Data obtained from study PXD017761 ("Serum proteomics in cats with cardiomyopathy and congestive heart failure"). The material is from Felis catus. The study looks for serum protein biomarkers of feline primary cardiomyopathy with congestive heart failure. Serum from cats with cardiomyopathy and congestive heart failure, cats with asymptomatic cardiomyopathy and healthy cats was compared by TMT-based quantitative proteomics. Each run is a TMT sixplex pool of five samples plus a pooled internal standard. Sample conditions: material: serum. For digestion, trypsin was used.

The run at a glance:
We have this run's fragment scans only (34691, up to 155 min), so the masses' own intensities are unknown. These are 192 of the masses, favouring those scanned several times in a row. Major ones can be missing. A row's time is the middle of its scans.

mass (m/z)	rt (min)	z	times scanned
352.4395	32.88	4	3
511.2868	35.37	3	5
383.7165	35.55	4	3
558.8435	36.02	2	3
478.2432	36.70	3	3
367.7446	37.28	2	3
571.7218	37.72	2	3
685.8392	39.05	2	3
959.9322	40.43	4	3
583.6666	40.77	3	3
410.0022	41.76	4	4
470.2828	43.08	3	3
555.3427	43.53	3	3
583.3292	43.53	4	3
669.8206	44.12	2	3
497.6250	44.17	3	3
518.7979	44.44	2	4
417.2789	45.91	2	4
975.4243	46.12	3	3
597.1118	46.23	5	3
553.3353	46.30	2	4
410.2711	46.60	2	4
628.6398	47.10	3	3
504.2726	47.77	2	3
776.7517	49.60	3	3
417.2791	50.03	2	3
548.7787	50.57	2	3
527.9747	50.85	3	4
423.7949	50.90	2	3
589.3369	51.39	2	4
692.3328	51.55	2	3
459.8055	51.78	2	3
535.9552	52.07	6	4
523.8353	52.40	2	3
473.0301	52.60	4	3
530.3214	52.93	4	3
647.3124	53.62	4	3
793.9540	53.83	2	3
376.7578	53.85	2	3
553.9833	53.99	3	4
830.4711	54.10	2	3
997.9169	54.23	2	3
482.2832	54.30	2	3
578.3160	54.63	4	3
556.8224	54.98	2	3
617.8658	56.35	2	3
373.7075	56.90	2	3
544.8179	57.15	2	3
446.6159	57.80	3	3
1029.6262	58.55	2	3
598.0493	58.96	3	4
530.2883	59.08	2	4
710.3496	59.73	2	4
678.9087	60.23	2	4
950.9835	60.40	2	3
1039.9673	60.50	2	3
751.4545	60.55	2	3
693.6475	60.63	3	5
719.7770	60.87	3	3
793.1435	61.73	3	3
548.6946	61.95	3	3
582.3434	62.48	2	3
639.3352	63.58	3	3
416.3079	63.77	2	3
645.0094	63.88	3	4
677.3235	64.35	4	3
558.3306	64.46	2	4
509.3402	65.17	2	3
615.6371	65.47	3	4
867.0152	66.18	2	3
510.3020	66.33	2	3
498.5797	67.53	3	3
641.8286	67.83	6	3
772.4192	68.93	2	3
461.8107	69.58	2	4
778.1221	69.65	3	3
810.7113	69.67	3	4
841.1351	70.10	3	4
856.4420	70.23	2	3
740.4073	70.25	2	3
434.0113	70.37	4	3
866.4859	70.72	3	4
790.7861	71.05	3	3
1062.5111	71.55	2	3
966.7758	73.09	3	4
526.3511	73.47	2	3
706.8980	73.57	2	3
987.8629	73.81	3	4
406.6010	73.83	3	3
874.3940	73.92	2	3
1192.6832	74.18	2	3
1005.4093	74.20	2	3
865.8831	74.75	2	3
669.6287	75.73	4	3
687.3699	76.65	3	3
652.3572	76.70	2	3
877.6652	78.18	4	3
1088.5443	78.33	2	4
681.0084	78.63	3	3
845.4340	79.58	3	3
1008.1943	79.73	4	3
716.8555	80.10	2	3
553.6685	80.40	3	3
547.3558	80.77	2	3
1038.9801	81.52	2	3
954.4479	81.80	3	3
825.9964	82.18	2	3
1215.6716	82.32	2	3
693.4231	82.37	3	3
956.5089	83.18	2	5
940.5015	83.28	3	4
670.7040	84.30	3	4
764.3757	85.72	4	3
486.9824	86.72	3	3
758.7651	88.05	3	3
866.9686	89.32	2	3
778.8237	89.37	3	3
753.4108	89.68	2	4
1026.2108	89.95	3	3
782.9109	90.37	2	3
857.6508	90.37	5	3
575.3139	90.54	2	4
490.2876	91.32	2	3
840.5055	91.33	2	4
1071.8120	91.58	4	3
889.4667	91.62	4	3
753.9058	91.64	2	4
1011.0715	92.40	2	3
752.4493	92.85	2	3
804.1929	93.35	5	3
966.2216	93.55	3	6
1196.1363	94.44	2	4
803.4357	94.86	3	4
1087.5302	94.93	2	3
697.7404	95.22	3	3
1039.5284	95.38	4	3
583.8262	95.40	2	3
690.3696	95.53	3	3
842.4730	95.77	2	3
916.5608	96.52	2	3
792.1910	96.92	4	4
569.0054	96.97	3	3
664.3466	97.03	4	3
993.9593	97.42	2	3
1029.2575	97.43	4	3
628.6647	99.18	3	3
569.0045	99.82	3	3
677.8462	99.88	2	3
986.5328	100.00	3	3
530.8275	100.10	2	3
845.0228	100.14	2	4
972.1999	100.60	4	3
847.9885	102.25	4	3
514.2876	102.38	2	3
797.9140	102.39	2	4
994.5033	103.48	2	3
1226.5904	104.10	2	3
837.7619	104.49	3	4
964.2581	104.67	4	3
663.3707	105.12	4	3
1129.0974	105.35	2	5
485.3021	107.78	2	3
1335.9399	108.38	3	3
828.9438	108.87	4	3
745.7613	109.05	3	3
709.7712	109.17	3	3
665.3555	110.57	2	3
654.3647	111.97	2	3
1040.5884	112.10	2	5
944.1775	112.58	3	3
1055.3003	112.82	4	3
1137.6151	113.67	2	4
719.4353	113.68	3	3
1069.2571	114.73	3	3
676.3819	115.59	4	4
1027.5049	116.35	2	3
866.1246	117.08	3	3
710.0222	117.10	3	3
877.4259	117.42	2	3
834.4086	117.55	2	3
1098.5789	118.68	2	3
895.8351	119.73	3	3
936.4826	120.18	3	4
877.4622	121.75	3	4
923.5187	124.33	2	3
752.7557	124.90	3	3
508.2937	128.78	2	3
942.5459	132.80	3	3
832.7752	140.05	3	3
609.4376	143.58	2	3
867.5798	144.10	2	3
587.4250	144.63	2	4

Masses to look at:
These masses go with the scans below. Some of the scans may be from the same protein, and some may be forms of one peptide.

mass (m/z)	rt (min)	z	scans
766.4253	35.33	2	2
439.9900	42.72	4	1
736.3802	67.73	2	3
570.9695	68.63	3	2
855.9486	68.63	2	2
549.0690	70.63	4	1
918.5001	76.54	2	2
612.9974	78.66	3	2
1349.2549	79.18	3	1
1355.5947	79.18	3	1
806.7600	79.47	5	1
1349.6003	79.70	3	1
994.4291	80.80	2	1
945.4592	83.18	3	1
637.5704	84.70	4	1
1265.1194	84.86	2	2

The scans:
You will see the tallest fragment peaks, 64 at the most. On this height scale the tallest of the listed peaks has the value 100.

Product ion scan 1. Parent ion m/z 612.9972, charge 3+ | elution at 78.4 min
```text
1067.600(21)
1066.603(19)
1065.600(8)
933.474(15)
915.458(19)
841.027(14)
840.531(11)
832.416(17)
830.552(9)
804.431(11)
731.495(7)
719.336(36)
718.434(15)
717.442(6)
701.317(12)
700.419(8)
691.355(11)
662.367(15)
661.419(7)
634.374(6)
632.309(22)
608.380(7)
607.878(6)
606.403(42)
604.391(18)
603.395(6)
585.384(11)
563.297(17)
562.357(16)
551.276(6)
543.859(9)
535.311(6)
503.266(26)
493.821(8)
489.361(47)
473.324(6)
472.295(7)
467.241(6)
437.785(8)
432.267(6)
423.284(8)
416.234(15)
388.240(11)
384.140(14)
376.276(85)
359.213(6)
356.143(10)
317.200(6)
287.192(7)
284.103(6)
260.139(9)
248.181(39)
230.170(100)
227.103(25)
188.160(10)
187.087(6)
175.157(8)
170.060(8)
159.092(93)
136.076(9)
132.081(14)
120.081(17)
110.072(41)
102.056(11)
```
Interpreted peaks:
mz,ion
376.276,y1
489.361,y2
604.391,y3
718.434,y4
317.200,b1
388.240,b2
503.266,b3
632.309,b4
719.336,b5
832.416,b6
933.474,b7
700.419,y4-H2O
915.458,b7-H2O
804.431,a6
102.056,imm(E)
159.092,imm(W)
230.170,tag ion
Top candidate: (tmt)-SADESLTWNN(deam)LK(tmt)
ID confidence: 90%
Could also be: (tmt)-SADESLTWN(deam)NLK(tmt) (confidence 5%)
These differ only in where the modification sits.

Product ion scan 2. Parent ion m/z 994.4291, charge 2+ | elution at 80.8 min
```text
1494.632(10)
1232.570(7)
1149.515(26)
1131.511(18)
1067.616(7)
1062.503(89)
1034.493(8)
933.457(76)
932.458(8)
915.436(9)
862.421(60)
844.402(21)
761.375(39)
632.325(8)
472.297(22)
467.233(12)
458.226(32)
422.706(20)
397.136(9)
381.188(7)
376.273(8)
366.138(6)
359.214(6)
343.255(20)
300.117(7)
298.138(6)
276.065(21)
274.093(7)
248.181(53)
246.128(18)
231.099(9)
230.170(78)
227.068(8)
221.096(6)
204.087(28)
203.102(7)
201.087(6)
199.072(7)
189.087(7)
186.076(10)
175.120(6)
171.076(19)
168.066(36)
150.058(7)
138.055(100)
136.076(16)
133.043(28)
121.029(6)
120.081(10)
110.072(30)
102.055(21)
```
Interpreted peaks:
mz,ion
150.058,y1
221.096,y2
343.255,b1
472.297,b2
632.325,b3
761.375,b4
862.421,b5
933.457,b6
1062.503,b7
1149.515,b8
1494.632,b11
844.402,b5-H2O
915.436,b6-H2O
1131.511,b8-H2O
1232.570,b9-H2O
102.055,imm(E)
133.043,imm(C(cam))
230.170,tag ion
Top candidate: (tmt)-IEC(cam)ETAESTEDC(cam)IAM
ID confidence: 99%

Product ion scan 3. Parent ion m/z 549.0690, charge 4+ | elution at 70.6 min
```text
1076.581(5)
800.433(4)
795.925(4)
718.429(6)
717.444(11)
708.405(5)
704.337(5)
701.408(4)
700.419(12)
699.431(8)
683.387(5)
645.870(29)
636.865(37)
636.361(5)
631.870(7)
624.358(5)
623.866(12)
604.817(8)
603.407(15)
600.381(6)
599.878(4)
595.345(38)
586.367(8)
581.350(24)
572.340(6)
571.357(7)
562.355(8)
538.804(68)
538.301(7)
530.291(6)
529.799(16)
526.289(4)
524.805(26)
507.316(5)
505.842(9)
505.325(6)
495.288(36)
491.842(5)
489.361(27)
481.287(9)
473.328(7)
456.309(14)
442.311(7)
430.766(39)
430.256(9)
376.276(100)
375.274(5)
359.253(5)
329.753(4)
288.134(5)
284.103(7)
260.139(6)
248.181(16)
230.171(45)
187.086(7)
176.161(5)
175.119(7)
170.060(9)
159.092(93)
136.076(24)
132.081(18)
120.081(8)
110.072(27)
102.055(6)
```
Interpreted peaks:
mz,ion
376.276,y1
489.361,y2
603.407,y3
717.444,y4
430.766,b4^2
495.288,b5^2
538.804,b6^2
595.345,b7^2
645.870,b8^2
795.925,b10^2
359.253,y1-NH3
699.431,y4-H2O
700.419,y4-NH3
529.799,b6-H2O^2
530.291,b6-NH3^2
636.865,b8-H2O^2
260.139,internal TW-CO
288.134,internal TW
102.055,imm(E)
159.092,imm(W)
230.171,tag ion
Top candidate: (tmt)-K(tmt)SADESLTWNNLK(tmt)
ID confidence: 99%

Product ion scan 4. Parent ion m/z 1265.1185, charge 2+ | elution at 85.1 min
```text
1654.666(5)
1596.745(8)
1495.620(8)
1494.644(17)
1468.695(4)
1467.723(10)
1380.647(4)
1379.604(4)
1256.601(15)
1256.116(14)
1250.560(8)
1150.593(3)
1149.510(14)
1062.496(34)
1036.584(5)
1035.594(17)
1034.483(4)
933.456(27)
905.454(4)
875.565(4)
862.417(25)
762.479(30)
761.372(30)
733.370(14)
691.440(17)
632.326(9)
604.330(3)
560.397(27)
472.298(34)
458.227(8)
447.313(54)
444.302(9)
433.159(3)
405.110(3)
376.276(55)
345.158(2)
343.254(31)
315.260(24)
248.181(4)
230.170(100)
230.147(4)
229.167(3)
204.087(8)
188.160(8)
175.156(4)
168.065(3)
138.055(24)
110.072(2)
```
Against scan 2, the neutral mass is about 541.38 Da heavier. Shared peaks include that scan's b2, b3, b4, b5, b6, b7, b8 and b11. Shifted by that mass: scan 2's y1 to 691.440 (y4 here), y2 to 762.479 (y5 here).
Interpreted peaks:
mz,ion
376.276,y1
447.313,y2
560.397,y3
691.440,y4
762.479,y5
875.565,y6
1035.594,y7
1467.723,y11
343.254,b1
472.298,b2
632.326,b3
761.372,b4
862.417,b5
933.456,b6
1062.496,b7
1149.510,b8
1250.560,b9
1379.604,b10
1494.644,b11
1654.666,b12
315.260,a1
444.302,a2
604.330,a3
733.370,a4
905.454,a6
1256.116,precursor-H2O^2
1256.601,precursor-NH3^2
345.158,internal C(cam)IA
405.110,internal EDC(cam)
433.159,internal STED
230.170,tag ion
Top candidate: (tmt)-IEC(cam)ETAESTEDC(cam)IAMIAK(tmt)
ID confidence: 99%

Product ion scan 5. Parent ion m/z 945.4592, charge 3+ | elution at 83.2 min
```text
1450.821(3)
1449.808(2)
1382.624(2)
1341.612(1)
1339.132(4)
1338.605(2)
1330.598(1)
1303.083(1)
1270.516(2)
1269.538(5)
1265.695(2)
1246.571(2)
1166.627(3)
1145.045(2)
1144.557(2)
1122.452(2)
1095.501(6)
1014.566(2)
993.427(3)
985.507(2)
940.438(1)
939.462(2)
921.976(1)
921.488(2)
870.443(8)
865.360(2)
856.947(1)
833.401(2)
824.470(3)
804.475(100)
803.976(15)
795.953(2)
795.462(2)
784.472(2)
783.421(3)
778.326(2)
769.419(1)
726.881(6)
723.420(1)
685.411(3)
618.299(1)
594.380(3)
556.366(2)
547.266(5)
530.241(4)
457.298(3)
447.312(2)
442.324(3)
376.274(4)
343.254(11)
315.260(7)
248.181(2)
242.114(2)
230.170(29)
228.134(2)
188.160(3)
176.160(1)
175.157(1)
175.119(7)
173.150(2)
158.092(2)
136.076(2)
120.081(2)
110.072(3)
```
Interpreted peaks:
mz,ion
175.119,y1
547.266,y5
618.299,y6
778.326,y7
865.360,y8
993.427,y9
1122.452,y10
1269.538,y11
1382.624,y12
870.443,y13^2
1246.571,y19^2
343.254,b1
457.298,b2
833.401,b5
1095.501,b7
726.881,b8^2
783.421,b9^2
856.947,b10^2
921.488,b11^2
985.507,b12^2
1144.557,b15^2
158.092,y1-NH3
530.241,y5-NH3
315.260,a1
939.462,precursor-H2O^3
242.114,internal PGS
120.081,imm(F)
230.170,tag ion
Top candidate: (tmt)-INSC(cam)EFDK(tmt)IFEQSC(cam)APGSMR
ID confidence: 99%

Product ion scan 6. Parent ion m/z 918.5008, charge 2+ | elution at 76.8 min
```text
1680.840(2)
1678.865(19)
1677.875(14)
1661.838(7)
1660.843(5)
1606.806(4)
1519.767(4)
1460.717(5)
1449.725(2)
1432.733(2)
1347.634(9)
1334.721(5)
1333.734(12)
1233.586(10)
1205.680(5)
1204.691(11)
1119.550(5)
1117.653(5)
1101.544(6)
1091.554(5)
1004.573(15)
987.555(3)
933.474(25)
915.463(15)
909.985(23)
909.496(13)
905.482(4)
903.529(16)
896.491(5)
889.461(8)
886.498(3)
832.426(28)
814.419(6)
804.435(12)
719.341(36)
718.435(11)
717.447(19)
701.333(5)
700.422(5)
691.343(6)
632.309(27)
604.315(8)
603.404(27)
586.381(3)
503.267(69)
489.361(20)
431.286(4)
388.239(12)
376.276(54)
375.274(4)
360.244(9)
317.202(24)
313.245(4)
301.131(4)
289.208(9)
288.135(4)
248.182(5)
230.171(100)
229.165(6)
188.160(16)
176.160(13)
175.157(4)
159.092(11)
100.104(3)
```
Relative to scan 1, this peptide measures about 0.98 Da lighter. Recurring here: that scan's b2, b3, b4, b5, b6, b7, y1 and y2. Moved by the same mass: that scan's y3 to 603.404, y4 to 717.447.
Interpreted peaks:
mz,ion
376.276,y1
489.361,y2
603.404,y3
717.447,y4
903.529,y5
1004.573,y6
1117.653,y7
1204.691,y8
1333.734,y9
317.202,b1
388.239,b2
503.267,b3
632.309,b4
719.341,b5
832.426,b6
933.474,b7
1119.550,b8
1233.586,b9
1347.634,b10
1460.717,b11
586.381,y3-NH3
700.422,y4-NH3
886.498,y5-NH3
987.555,y6-NH3
701.333,b5-H2O
814.419,b6-H2O
915.463,b7-H2O
1101.544,b8-H2O
289.208,a1
360.244,a2
604.315,a4
691.343,a5
804.435,a6
905.482,a7
1091.554,a8
1432.733,a11
909.496,precursor-H2O^2
909.985,precursor-NH3^2
288.135,internal TW
301.131,internal WN
159.092,imm(W)
230.171,tag ion
Top candidate: (tmt)-SADESLTWNNLK(tmt)
ID confidence: 99%

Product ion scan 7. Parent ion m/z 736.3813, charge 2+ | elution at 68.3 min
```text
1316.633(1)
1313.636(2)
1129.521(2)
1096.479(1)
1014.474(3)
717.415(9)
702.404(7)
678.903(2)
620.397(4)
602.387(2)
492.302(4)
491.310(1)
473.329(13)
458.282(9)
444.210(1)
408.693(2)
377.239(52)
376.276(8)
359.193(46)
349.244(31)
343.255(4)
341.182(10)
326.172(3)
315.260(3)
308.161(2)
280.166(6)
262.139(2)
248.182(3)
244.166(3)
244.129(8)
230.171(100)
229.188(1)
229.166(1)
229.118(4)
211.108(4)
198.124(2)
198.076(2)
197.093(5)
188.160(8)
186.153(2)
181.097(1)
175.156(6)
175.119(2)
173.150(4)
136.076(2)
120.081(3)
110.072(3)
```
Interpreted peaks:
mz,ion
376.276,y1
491.310,y2
1014.474,y6
1129.521,y7
343.255,b1
458.282,b2
1096.479,b7
315.260,a1
120.081,imm(F)
230.171,tag ion
Top candidate: (tmt)-IN(deam)SC(cam)EFDK(tmt)
ID confidence: 45%

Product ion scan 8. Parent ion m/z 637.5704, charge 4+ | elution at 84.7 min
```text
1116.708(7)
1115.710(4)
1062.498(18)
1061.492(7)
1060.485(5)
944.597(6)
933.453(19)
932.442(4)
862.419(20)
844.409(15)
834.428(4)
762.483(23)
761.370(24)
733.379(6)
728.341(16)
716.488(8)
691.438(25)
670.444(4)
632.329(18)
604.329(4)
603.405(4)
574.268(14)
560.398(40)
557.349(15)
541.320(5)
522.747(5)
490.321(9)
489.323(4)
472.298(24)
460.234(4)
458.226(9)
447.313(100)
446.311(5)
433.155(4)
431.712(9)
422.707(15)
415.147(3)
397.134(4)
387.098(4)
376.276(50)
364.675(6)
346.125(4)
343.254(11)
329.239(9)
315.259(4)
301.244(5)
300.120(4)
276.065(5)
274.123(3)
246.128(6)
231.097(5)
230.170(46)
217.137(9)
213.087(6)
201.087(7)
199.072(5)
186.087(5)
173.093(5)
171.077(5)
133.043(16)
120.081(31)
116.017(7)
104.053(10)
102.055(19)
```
Interpreted peaks:
mz,ion
376.276,y1
447.313,y2
560.398,y3
343.254,b1
472.298,b2
632.329,b3
761.370,b4
862.419,b5
933.453,b6
1062.498,b7
844.409,b5-H2O
315.259,a1
604.329,a3
733.379,a4
834.428,a5
173.093,internal TA
201.087,internal AE
213.087,internal ET-H2O
231.097,internal ET
246.128,internal C(cam)I-CO
274.123,internal C(cam)I
276.065,internal DC(cam)
346.125,internal TED
433.155,internal STED
102.055,imm(E)
104.053,imm(M)
133.043,imm(C(cam))
230.170,tag ion
Top candidate: (tmt)-IEC(cam)ETAESTEDC(cam)IAM(ox)IAK(tmt) with an M+2 precursor
ID confidence: 90%

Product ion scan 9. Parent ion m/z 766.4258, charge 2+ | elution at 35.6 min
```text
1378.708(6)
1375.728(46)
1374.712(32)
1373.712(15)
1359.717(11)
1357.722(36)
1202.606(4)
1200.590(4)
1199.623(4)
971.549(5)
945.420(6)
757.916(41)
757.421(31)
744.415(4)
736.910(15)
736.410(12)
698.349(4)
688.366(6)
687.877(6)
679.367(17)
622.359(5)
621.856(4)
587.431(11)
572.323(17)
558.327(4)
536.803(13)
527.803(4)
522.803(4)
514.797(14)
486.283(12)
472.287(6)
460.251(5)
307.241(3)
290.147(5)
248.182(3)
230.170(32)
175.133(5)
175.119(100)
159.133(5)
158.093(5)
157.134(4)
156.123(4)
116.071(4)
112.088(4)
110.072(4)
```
Interpreted peaks:
mz,ion
175.119,y1
290.147,y2
460.251,y4
945.420,y8
587.431,b1
971.549,b4
486.283,b4^2
536.803,b5^2
572.323,b6^2
621.856,b7^2
1357.722,b8
679.367,b8^2
158.093,y1-NH3
527.803,b5-H2O^2
757.421,precursor-H2O^2
757.916,precursor-NH3^2
110.072,imm(H)
112.088,imm(R-NH3)
230.170,tag ion
622.359,b7^2+i
Top candidate: (tmt)-K(tmt)SC(cam)HTAVDR
ID confidence: 99%

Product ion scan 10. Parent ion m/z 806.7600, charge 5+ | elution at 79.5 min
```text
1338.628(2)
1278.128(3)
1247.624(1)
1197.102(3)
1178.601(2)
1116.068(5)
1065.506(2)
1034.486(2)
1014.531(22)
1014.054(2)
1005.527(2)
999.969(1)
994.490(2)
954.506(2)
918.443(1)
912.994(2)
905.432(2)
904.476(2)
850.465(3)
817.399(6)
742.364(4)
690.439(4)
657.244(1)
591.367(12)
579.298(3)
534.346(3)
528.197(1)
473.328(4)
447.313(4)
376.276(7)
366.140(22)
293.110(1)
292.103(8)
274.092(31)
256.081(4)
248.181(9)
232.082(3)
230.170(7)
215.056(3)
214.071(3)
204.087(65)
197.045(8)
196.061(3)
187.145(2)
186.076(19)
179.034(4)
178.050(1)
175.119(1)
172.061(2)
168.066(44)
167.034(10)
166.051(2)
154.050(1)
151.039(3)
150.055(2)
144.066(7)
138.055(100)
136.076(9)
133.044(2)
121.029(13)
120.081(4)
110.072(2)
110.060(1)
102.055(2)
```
Interpreted peaks:
mz,ion
376.276,y1
447.313,y2
534.346,y3
591.367,y4
690.439,y5
850.465,y6
138.055,HexNAc fragment oxonium
144.066,HexNAc fragment oxonium
168.066,HexNAc-2H2O oxonium
186.076,HexNAc-H2O oxonium
204.087,HexNAc oxonium
274.092,NeuAc-H2O oxonium
292.103,NeuAc oxonium
366.140,HexHexNAc oxonium
528.197,Hex2HexNAc oxonium
912.994,Y0^2
1014.531,Y1^2
1116.068,Y2^2
1197.102,Y3^2
1278.128,Y4^2
133.044,imm(C(cam))
230.170,tag ion
Top candidate: (tmt)-N(HexNAc4Hex5NeuAc2)SSLC(cam)ALC(cam)VGSAK(tmt)
ID confidence: 90%

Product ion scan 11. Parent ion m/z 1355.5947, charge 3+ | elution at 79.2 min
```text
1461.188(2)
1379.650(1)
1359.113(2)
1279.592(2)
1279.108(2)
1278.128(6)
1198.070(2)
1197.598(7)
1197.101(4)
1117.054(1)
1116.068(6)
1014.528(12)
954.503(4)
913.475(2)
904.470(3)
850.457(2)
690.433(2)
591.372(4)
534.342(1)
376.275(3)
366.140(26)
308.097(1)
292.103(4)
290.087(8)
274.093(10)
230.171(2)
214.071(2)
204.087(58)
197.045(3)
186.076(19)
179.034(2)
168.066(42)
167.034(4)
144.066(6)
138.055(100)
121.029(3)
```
Interpreted peaks:
mz,ion
376.275,y1
534.342,y3
690.433,y5
850.457,y6
138.055,HexNAc fragment oxonium
144.066,HexNAc fragment oxonium
168.066,HexNAc-2H2O oxonium
186.076,HexNAc-H2O oxonium
204.087,HexNAc oxonium
366.140,HexHexNAc oxonium
1014.528,Y1^2
1116.068,Y2^2
1197.101,Y3^2
1278.128,Y4^2
230.171,tag ion
1197.598,Y3^2+i
Top candidate: (tmt)-NSSLC(cam)ALC(cam)VGSAK(tmt) carrying about 2239 Da of N-glycan of unsettled composition, taking the precursor as the M+1 isotope peak
ID confidence: 90%

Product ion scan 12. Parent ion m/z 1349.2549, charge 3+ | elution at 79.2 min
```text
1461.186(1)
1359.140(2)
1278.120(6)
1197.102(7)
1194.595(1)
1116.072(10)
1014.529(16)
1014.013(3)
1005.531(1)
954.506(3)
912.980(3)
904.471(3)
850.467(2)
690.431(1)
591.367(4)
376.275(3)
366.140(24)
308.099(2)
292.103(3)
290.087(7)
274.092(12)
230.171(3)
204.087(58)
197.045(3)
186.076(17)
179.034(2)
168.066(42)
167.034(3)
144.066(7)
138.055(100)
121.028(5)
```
Interpreted peaks:
mz,ion
376.275,y1
591.367,y4
690.431,y5
850.467,y6
1194.595,y9
138.055,HexNAc fragment oxonium
144.066,HexNAc fragment oxonium
168.066,HexNAc-2H2O oxonium
186.076,HexNAc-H2O oxonium
204.087,HexNAc oxonium
274.092,NeuAc-H2O oxonium
290.087,NeuGc-H2O oxonium
292.103,NeuAc oxonium
308.099,NeuGc oxonium
366.140,HexHexNAc oxonium
912.980,Y0^2
1014.529,Y1^2
1116.072,Y2^2
1197.102,Y3^2
1278.120,Y4^2
1359.140,Y5^2
230.171,tag ion
Top candidate: (tmt)-N(HexNAc4Hex5NeuAc1NeuGc1)SSLC(cam)ALC(cam)VGSAK(tmt)
ID confidence: 90%

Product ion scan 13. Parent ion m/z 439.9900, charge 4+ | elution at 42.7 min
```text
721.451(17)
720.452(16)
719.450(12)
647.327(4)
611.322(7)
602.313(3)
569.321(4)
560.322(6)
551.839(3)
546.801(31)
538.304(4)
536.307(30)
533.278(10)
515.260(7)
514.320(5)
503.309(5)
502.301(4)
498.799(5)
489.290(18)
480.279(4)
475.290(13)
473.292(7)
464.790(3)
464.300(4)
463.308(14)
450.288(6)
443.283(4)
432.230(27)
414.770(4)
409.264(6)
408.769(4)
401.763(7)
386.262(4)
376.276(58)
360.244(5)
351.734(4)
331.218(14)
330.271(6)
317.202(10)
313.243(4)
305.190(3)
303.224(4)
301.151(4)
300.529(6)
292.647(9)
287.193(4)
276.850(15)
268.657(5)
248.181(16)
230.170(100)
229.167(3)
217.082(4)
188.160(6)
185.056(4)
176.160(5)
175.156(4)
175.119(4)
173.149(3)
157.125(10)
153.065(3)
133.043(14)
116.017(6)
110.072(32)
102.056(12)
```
Interpreted peaks:
mz,ion
376.276,y1
536.307,y2
268.657,y2^2
569.321,y5^2
317.202,b1
432.230,b2
533.278,b3
489.290,b5^2
546.801,b6^2
611.322,b7^2
480.279,b5-H2O^2
602.313,b7-H2O^2
560.322,internal SK(tmt)D
102.056,imm(E)
133.043,imm(C(cam))
230.170,tag ion
Top candidate: (tmt)-SDTSK(tmt)DEC(cam)K(tmt)
ID confidence: 99%

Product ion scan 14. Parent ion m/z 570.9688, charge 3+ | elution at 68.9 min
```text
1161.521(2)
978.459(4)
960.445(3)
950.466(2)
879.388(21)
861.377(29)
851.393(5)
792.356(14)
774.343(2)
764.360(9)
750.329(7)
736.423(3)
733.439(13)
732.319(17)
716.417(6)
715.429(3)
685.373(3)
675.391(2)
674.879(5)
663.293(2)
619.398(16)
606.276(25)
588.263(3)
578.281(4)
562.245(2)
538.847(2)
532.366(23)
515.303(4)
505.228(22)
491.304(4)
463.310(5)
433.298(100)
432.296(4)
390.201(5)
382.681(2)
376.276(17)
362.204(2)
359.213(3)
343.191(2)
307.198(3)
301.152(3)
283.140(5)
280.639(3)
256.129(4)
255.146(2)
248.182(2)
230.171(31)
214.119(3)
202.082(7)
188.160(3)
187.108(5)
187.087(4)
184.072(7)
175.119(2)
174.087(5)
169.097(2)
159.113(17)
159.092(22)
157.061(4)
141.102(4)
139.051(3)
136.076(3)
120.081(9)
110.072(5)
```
Interpreted peaks:
mz,ion
376.276,y1
433.298,y2
532.366,y3
619.398,y4
733.439,y5
390.201,b1
505.228,b2
606.276,b3
792.356,b4
879.388,b5
978.459,b6
715.429,y5-H2O
716.417,y5-NH3
588.263,b3-H2O
774.343,b4-H2O
861.377,b5-H2O
960.445,b6-H2O
1161.521,b8-H2O
362.204,a1
578.281,a3
764.360,a4
851.393,a5
950.466,a6
159.113,internal SV-CO
169.097,internal SV-H2O
174.087,internal NS-CO
184.072,internal NS-H2O
187.108,internal SV
202.082,internal NS
214.119,internal VN
283.140,internal SVN-H2O
301.152,internal SVN
159.092,imm(W)
230.171,tag ion
Top candidate: (tmt)-C(cam)DTWSVNSVGK(tmt)
ID confidence: 99%

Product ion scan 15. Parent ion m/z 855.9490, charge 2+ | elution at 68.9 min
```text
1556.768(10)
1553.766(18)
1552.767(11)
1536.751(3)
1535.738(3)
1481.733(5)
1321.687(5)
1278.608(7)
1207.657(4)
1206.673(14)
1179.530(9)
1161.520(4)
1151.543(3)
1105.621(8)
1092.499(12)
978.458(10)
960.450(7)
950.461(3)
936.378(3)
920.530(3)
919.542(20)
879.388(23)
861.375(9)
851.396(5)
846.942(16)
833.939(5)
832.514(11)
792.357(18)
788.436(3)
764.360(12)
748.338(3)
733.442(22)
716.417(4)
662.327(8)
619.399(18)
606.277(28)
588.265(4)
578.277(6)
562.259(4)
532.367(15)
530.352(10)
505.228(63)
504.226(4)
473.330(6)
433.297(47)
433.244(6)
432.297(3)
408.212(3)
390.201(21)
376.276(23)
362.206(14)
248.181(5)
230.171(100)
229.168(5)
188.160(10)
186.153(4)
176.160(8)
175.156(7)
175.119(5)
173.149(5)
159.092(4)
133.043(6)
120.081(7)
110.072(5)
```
Same neutral mass as scan 14, in a different charge state and at about the same time. Shared peaks include that scan's b4, b5, b6, y1, y2, y3, y4 and y5.
Interpreted peaks:
mz,ion
376.276,y1
433.297,y2
532.367,y3
619.399,y4
733.442,y5
832.514,y6
919.542,y7
1105.621,y8
1206.673,y9
1321.687,y10
390.201,b1
505.228,b2
606.277,b3
792.357,b4
879.388,b5
978.458,b6
1092.499,b7
1179.530,b8
1278.608,b9
716.417,y5-NH3
588.265,b3-H2O
861.375,b5-H2O
960.450,b6-H2O
1161.520,b8-H2O
362.206,a1
578.277,a3
764.360,a4
851.396,a5
950.461,a6
1151.543,a8
846.942,precursor-H2O^2
133.043,imm(C(cam))
159.092,imm(W)
230.171,tag ion
Top candidate: (tmt)-C(cam)DTWSVNSVGK(tmt)
ID confidence: 99%

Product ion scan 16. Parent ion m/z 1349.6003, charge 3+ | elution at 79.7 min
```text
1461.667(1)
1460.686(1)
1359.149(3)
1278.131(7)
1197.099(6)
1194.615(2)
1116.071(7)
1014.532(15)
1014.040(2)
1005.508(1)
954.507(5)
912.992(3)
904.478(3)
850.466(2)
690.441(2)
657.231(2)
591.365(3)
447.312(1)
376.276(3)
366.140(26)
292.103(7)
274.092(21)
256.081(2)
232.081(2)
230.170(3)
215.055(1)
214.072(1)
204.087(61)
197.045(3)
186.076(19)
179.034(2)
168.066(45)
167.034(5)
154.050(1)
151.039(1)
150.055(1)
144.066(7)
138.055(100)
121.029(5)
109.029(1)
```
Interpreted peaks:
mz,ion
376.276,y1
447.312,y2
591.365,y4
690.441,y5
850.466,y6
1194.615,y9
138.055,HexNAc fragment oxonium
144.066,HexNAc fragment oxonium
168.066,HexNAc-2H2O oxonium
186.076,HexNAc-H2O oxonium
204.087,HexNAc oxonium
274.092,NeuAc-H2O oxonium
292.103,NeuAc oxonium
366.140,HexHexNAc oxonium
657.231,HexHexNAcNeuAc oxonium
912.992,Y0^2
1014.532,Y1^2
1116.071,Y2^2
1197.099,Y3^2
1278.131,Y4^2
1359.149,Y5^2
230.170,tag ion
Top candidate: (tmt)-NSSLC(cam)ALC(cam)VGSAK(tmt) carrying about 2222 Da of N-glycan of unsettled composition
ID confidence: 90%

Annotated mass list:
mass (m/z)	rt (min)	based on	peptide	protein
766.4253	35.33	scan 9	(tmt)-K(tmt)SC(cam)HTAVDR	Serotransferrin (A0ABI7XZV6)
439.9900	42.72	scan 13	(tmt)-SDTSK(tmt)DEC(cam)K(tmt)	Serotransferrin (A0ABI7XZV6)
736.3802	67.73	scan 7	(tmt)-IN(deam)SC(cam)EFDK(tmt) (only a guess)	Serotransferrin (A0ABI7XZV6), if the peptide is right
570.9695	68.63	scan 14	(tmt)-C(cam)DTWSVNSVGK(tmt)	Serotransferrin (A0ABI7XZV6)
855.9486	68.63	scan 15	(tmt)-C(cam)DTWSVNSVGK(tmt)	Serotransferrin (A0ABI7XZV6)
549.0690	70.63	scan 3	(tmt)-K(tmt)SADESLTWNNLK(tmt)	Serotransferrin (A0ABI7XZV6)
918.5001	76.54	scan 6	(tmt)-SADESLTWNNLK(tmt)	Serotransferrin (A0ABI7XZV6)
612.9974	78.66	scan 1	(tmt)-SADESLTWNN(deam)LK(tmt) (site uncertain)	Serotransferrin (A0ABI7XZV6)
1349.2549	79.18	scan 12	(tmt)-N(HexNAc4Hex5NeuAc1NeuGc1)SSLC(cam)ALC(cam)VGSAK(tmt)	Serotransferrin (A0ABI7XZV6)
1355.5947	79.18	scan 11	(tmt)-NSSLC(cam)ALC(cam)VGSAK(tmt), glycosylated (about 2239 Da of glycan, composition uncertain), taking the precursor as the M+1 isotope peak	Serotransferrin (A0ABI7XZV6)
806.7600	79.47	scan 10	(tmt)-N(HexNAc4Hex5NeuAc2)SSLC(cam)ALC(cam)VGSAK(tmt)	Serotransferrin (A0ABI7XZV6)
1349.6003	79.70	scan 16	(tmt)-NSSLC(cam)ALC(cam)VGSAK(tmt) with an N-glycan of about 2222 Da, composition not settled	Serotransferrin (A0ABI7XZV6)
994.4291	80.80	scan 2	(tmt)-IEC(cam)ETAESTEDC(cam)IAM	Serotransferrin (A0ABI7XZV6)
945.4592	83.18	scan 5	(tmt)-INSC(cam)EFDK(tmt)IFEQSC(cam)APGSMR	Serotransferrin (A0ABI7XZV6)
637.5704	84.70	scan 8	(tmt)-IEC(cam)ETAESTEDC(cam)IAM(ox)IAK(tmt) with an M+2 precursor	Serotransferrin (A0ABI7XZV6)
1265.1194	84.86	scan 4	(tmt)-IEC(cam)ETAESTEDC(cam)IAMIAK(tmt)	Serotransferrin (A0ABI7XZV6)

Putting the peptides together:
- Scans 1, 2, 3, 4, 5, 6, 8, 9, 10, 11, 12, 13, 14, 15 and 16: 9 peptides of Serotransferrin (TF, A0ABI7XZV6). These scans cover residues 356-364, 379-407, 459-471, 474-482 and 497-529 of its 708 residues. Scan 7 may belong here too.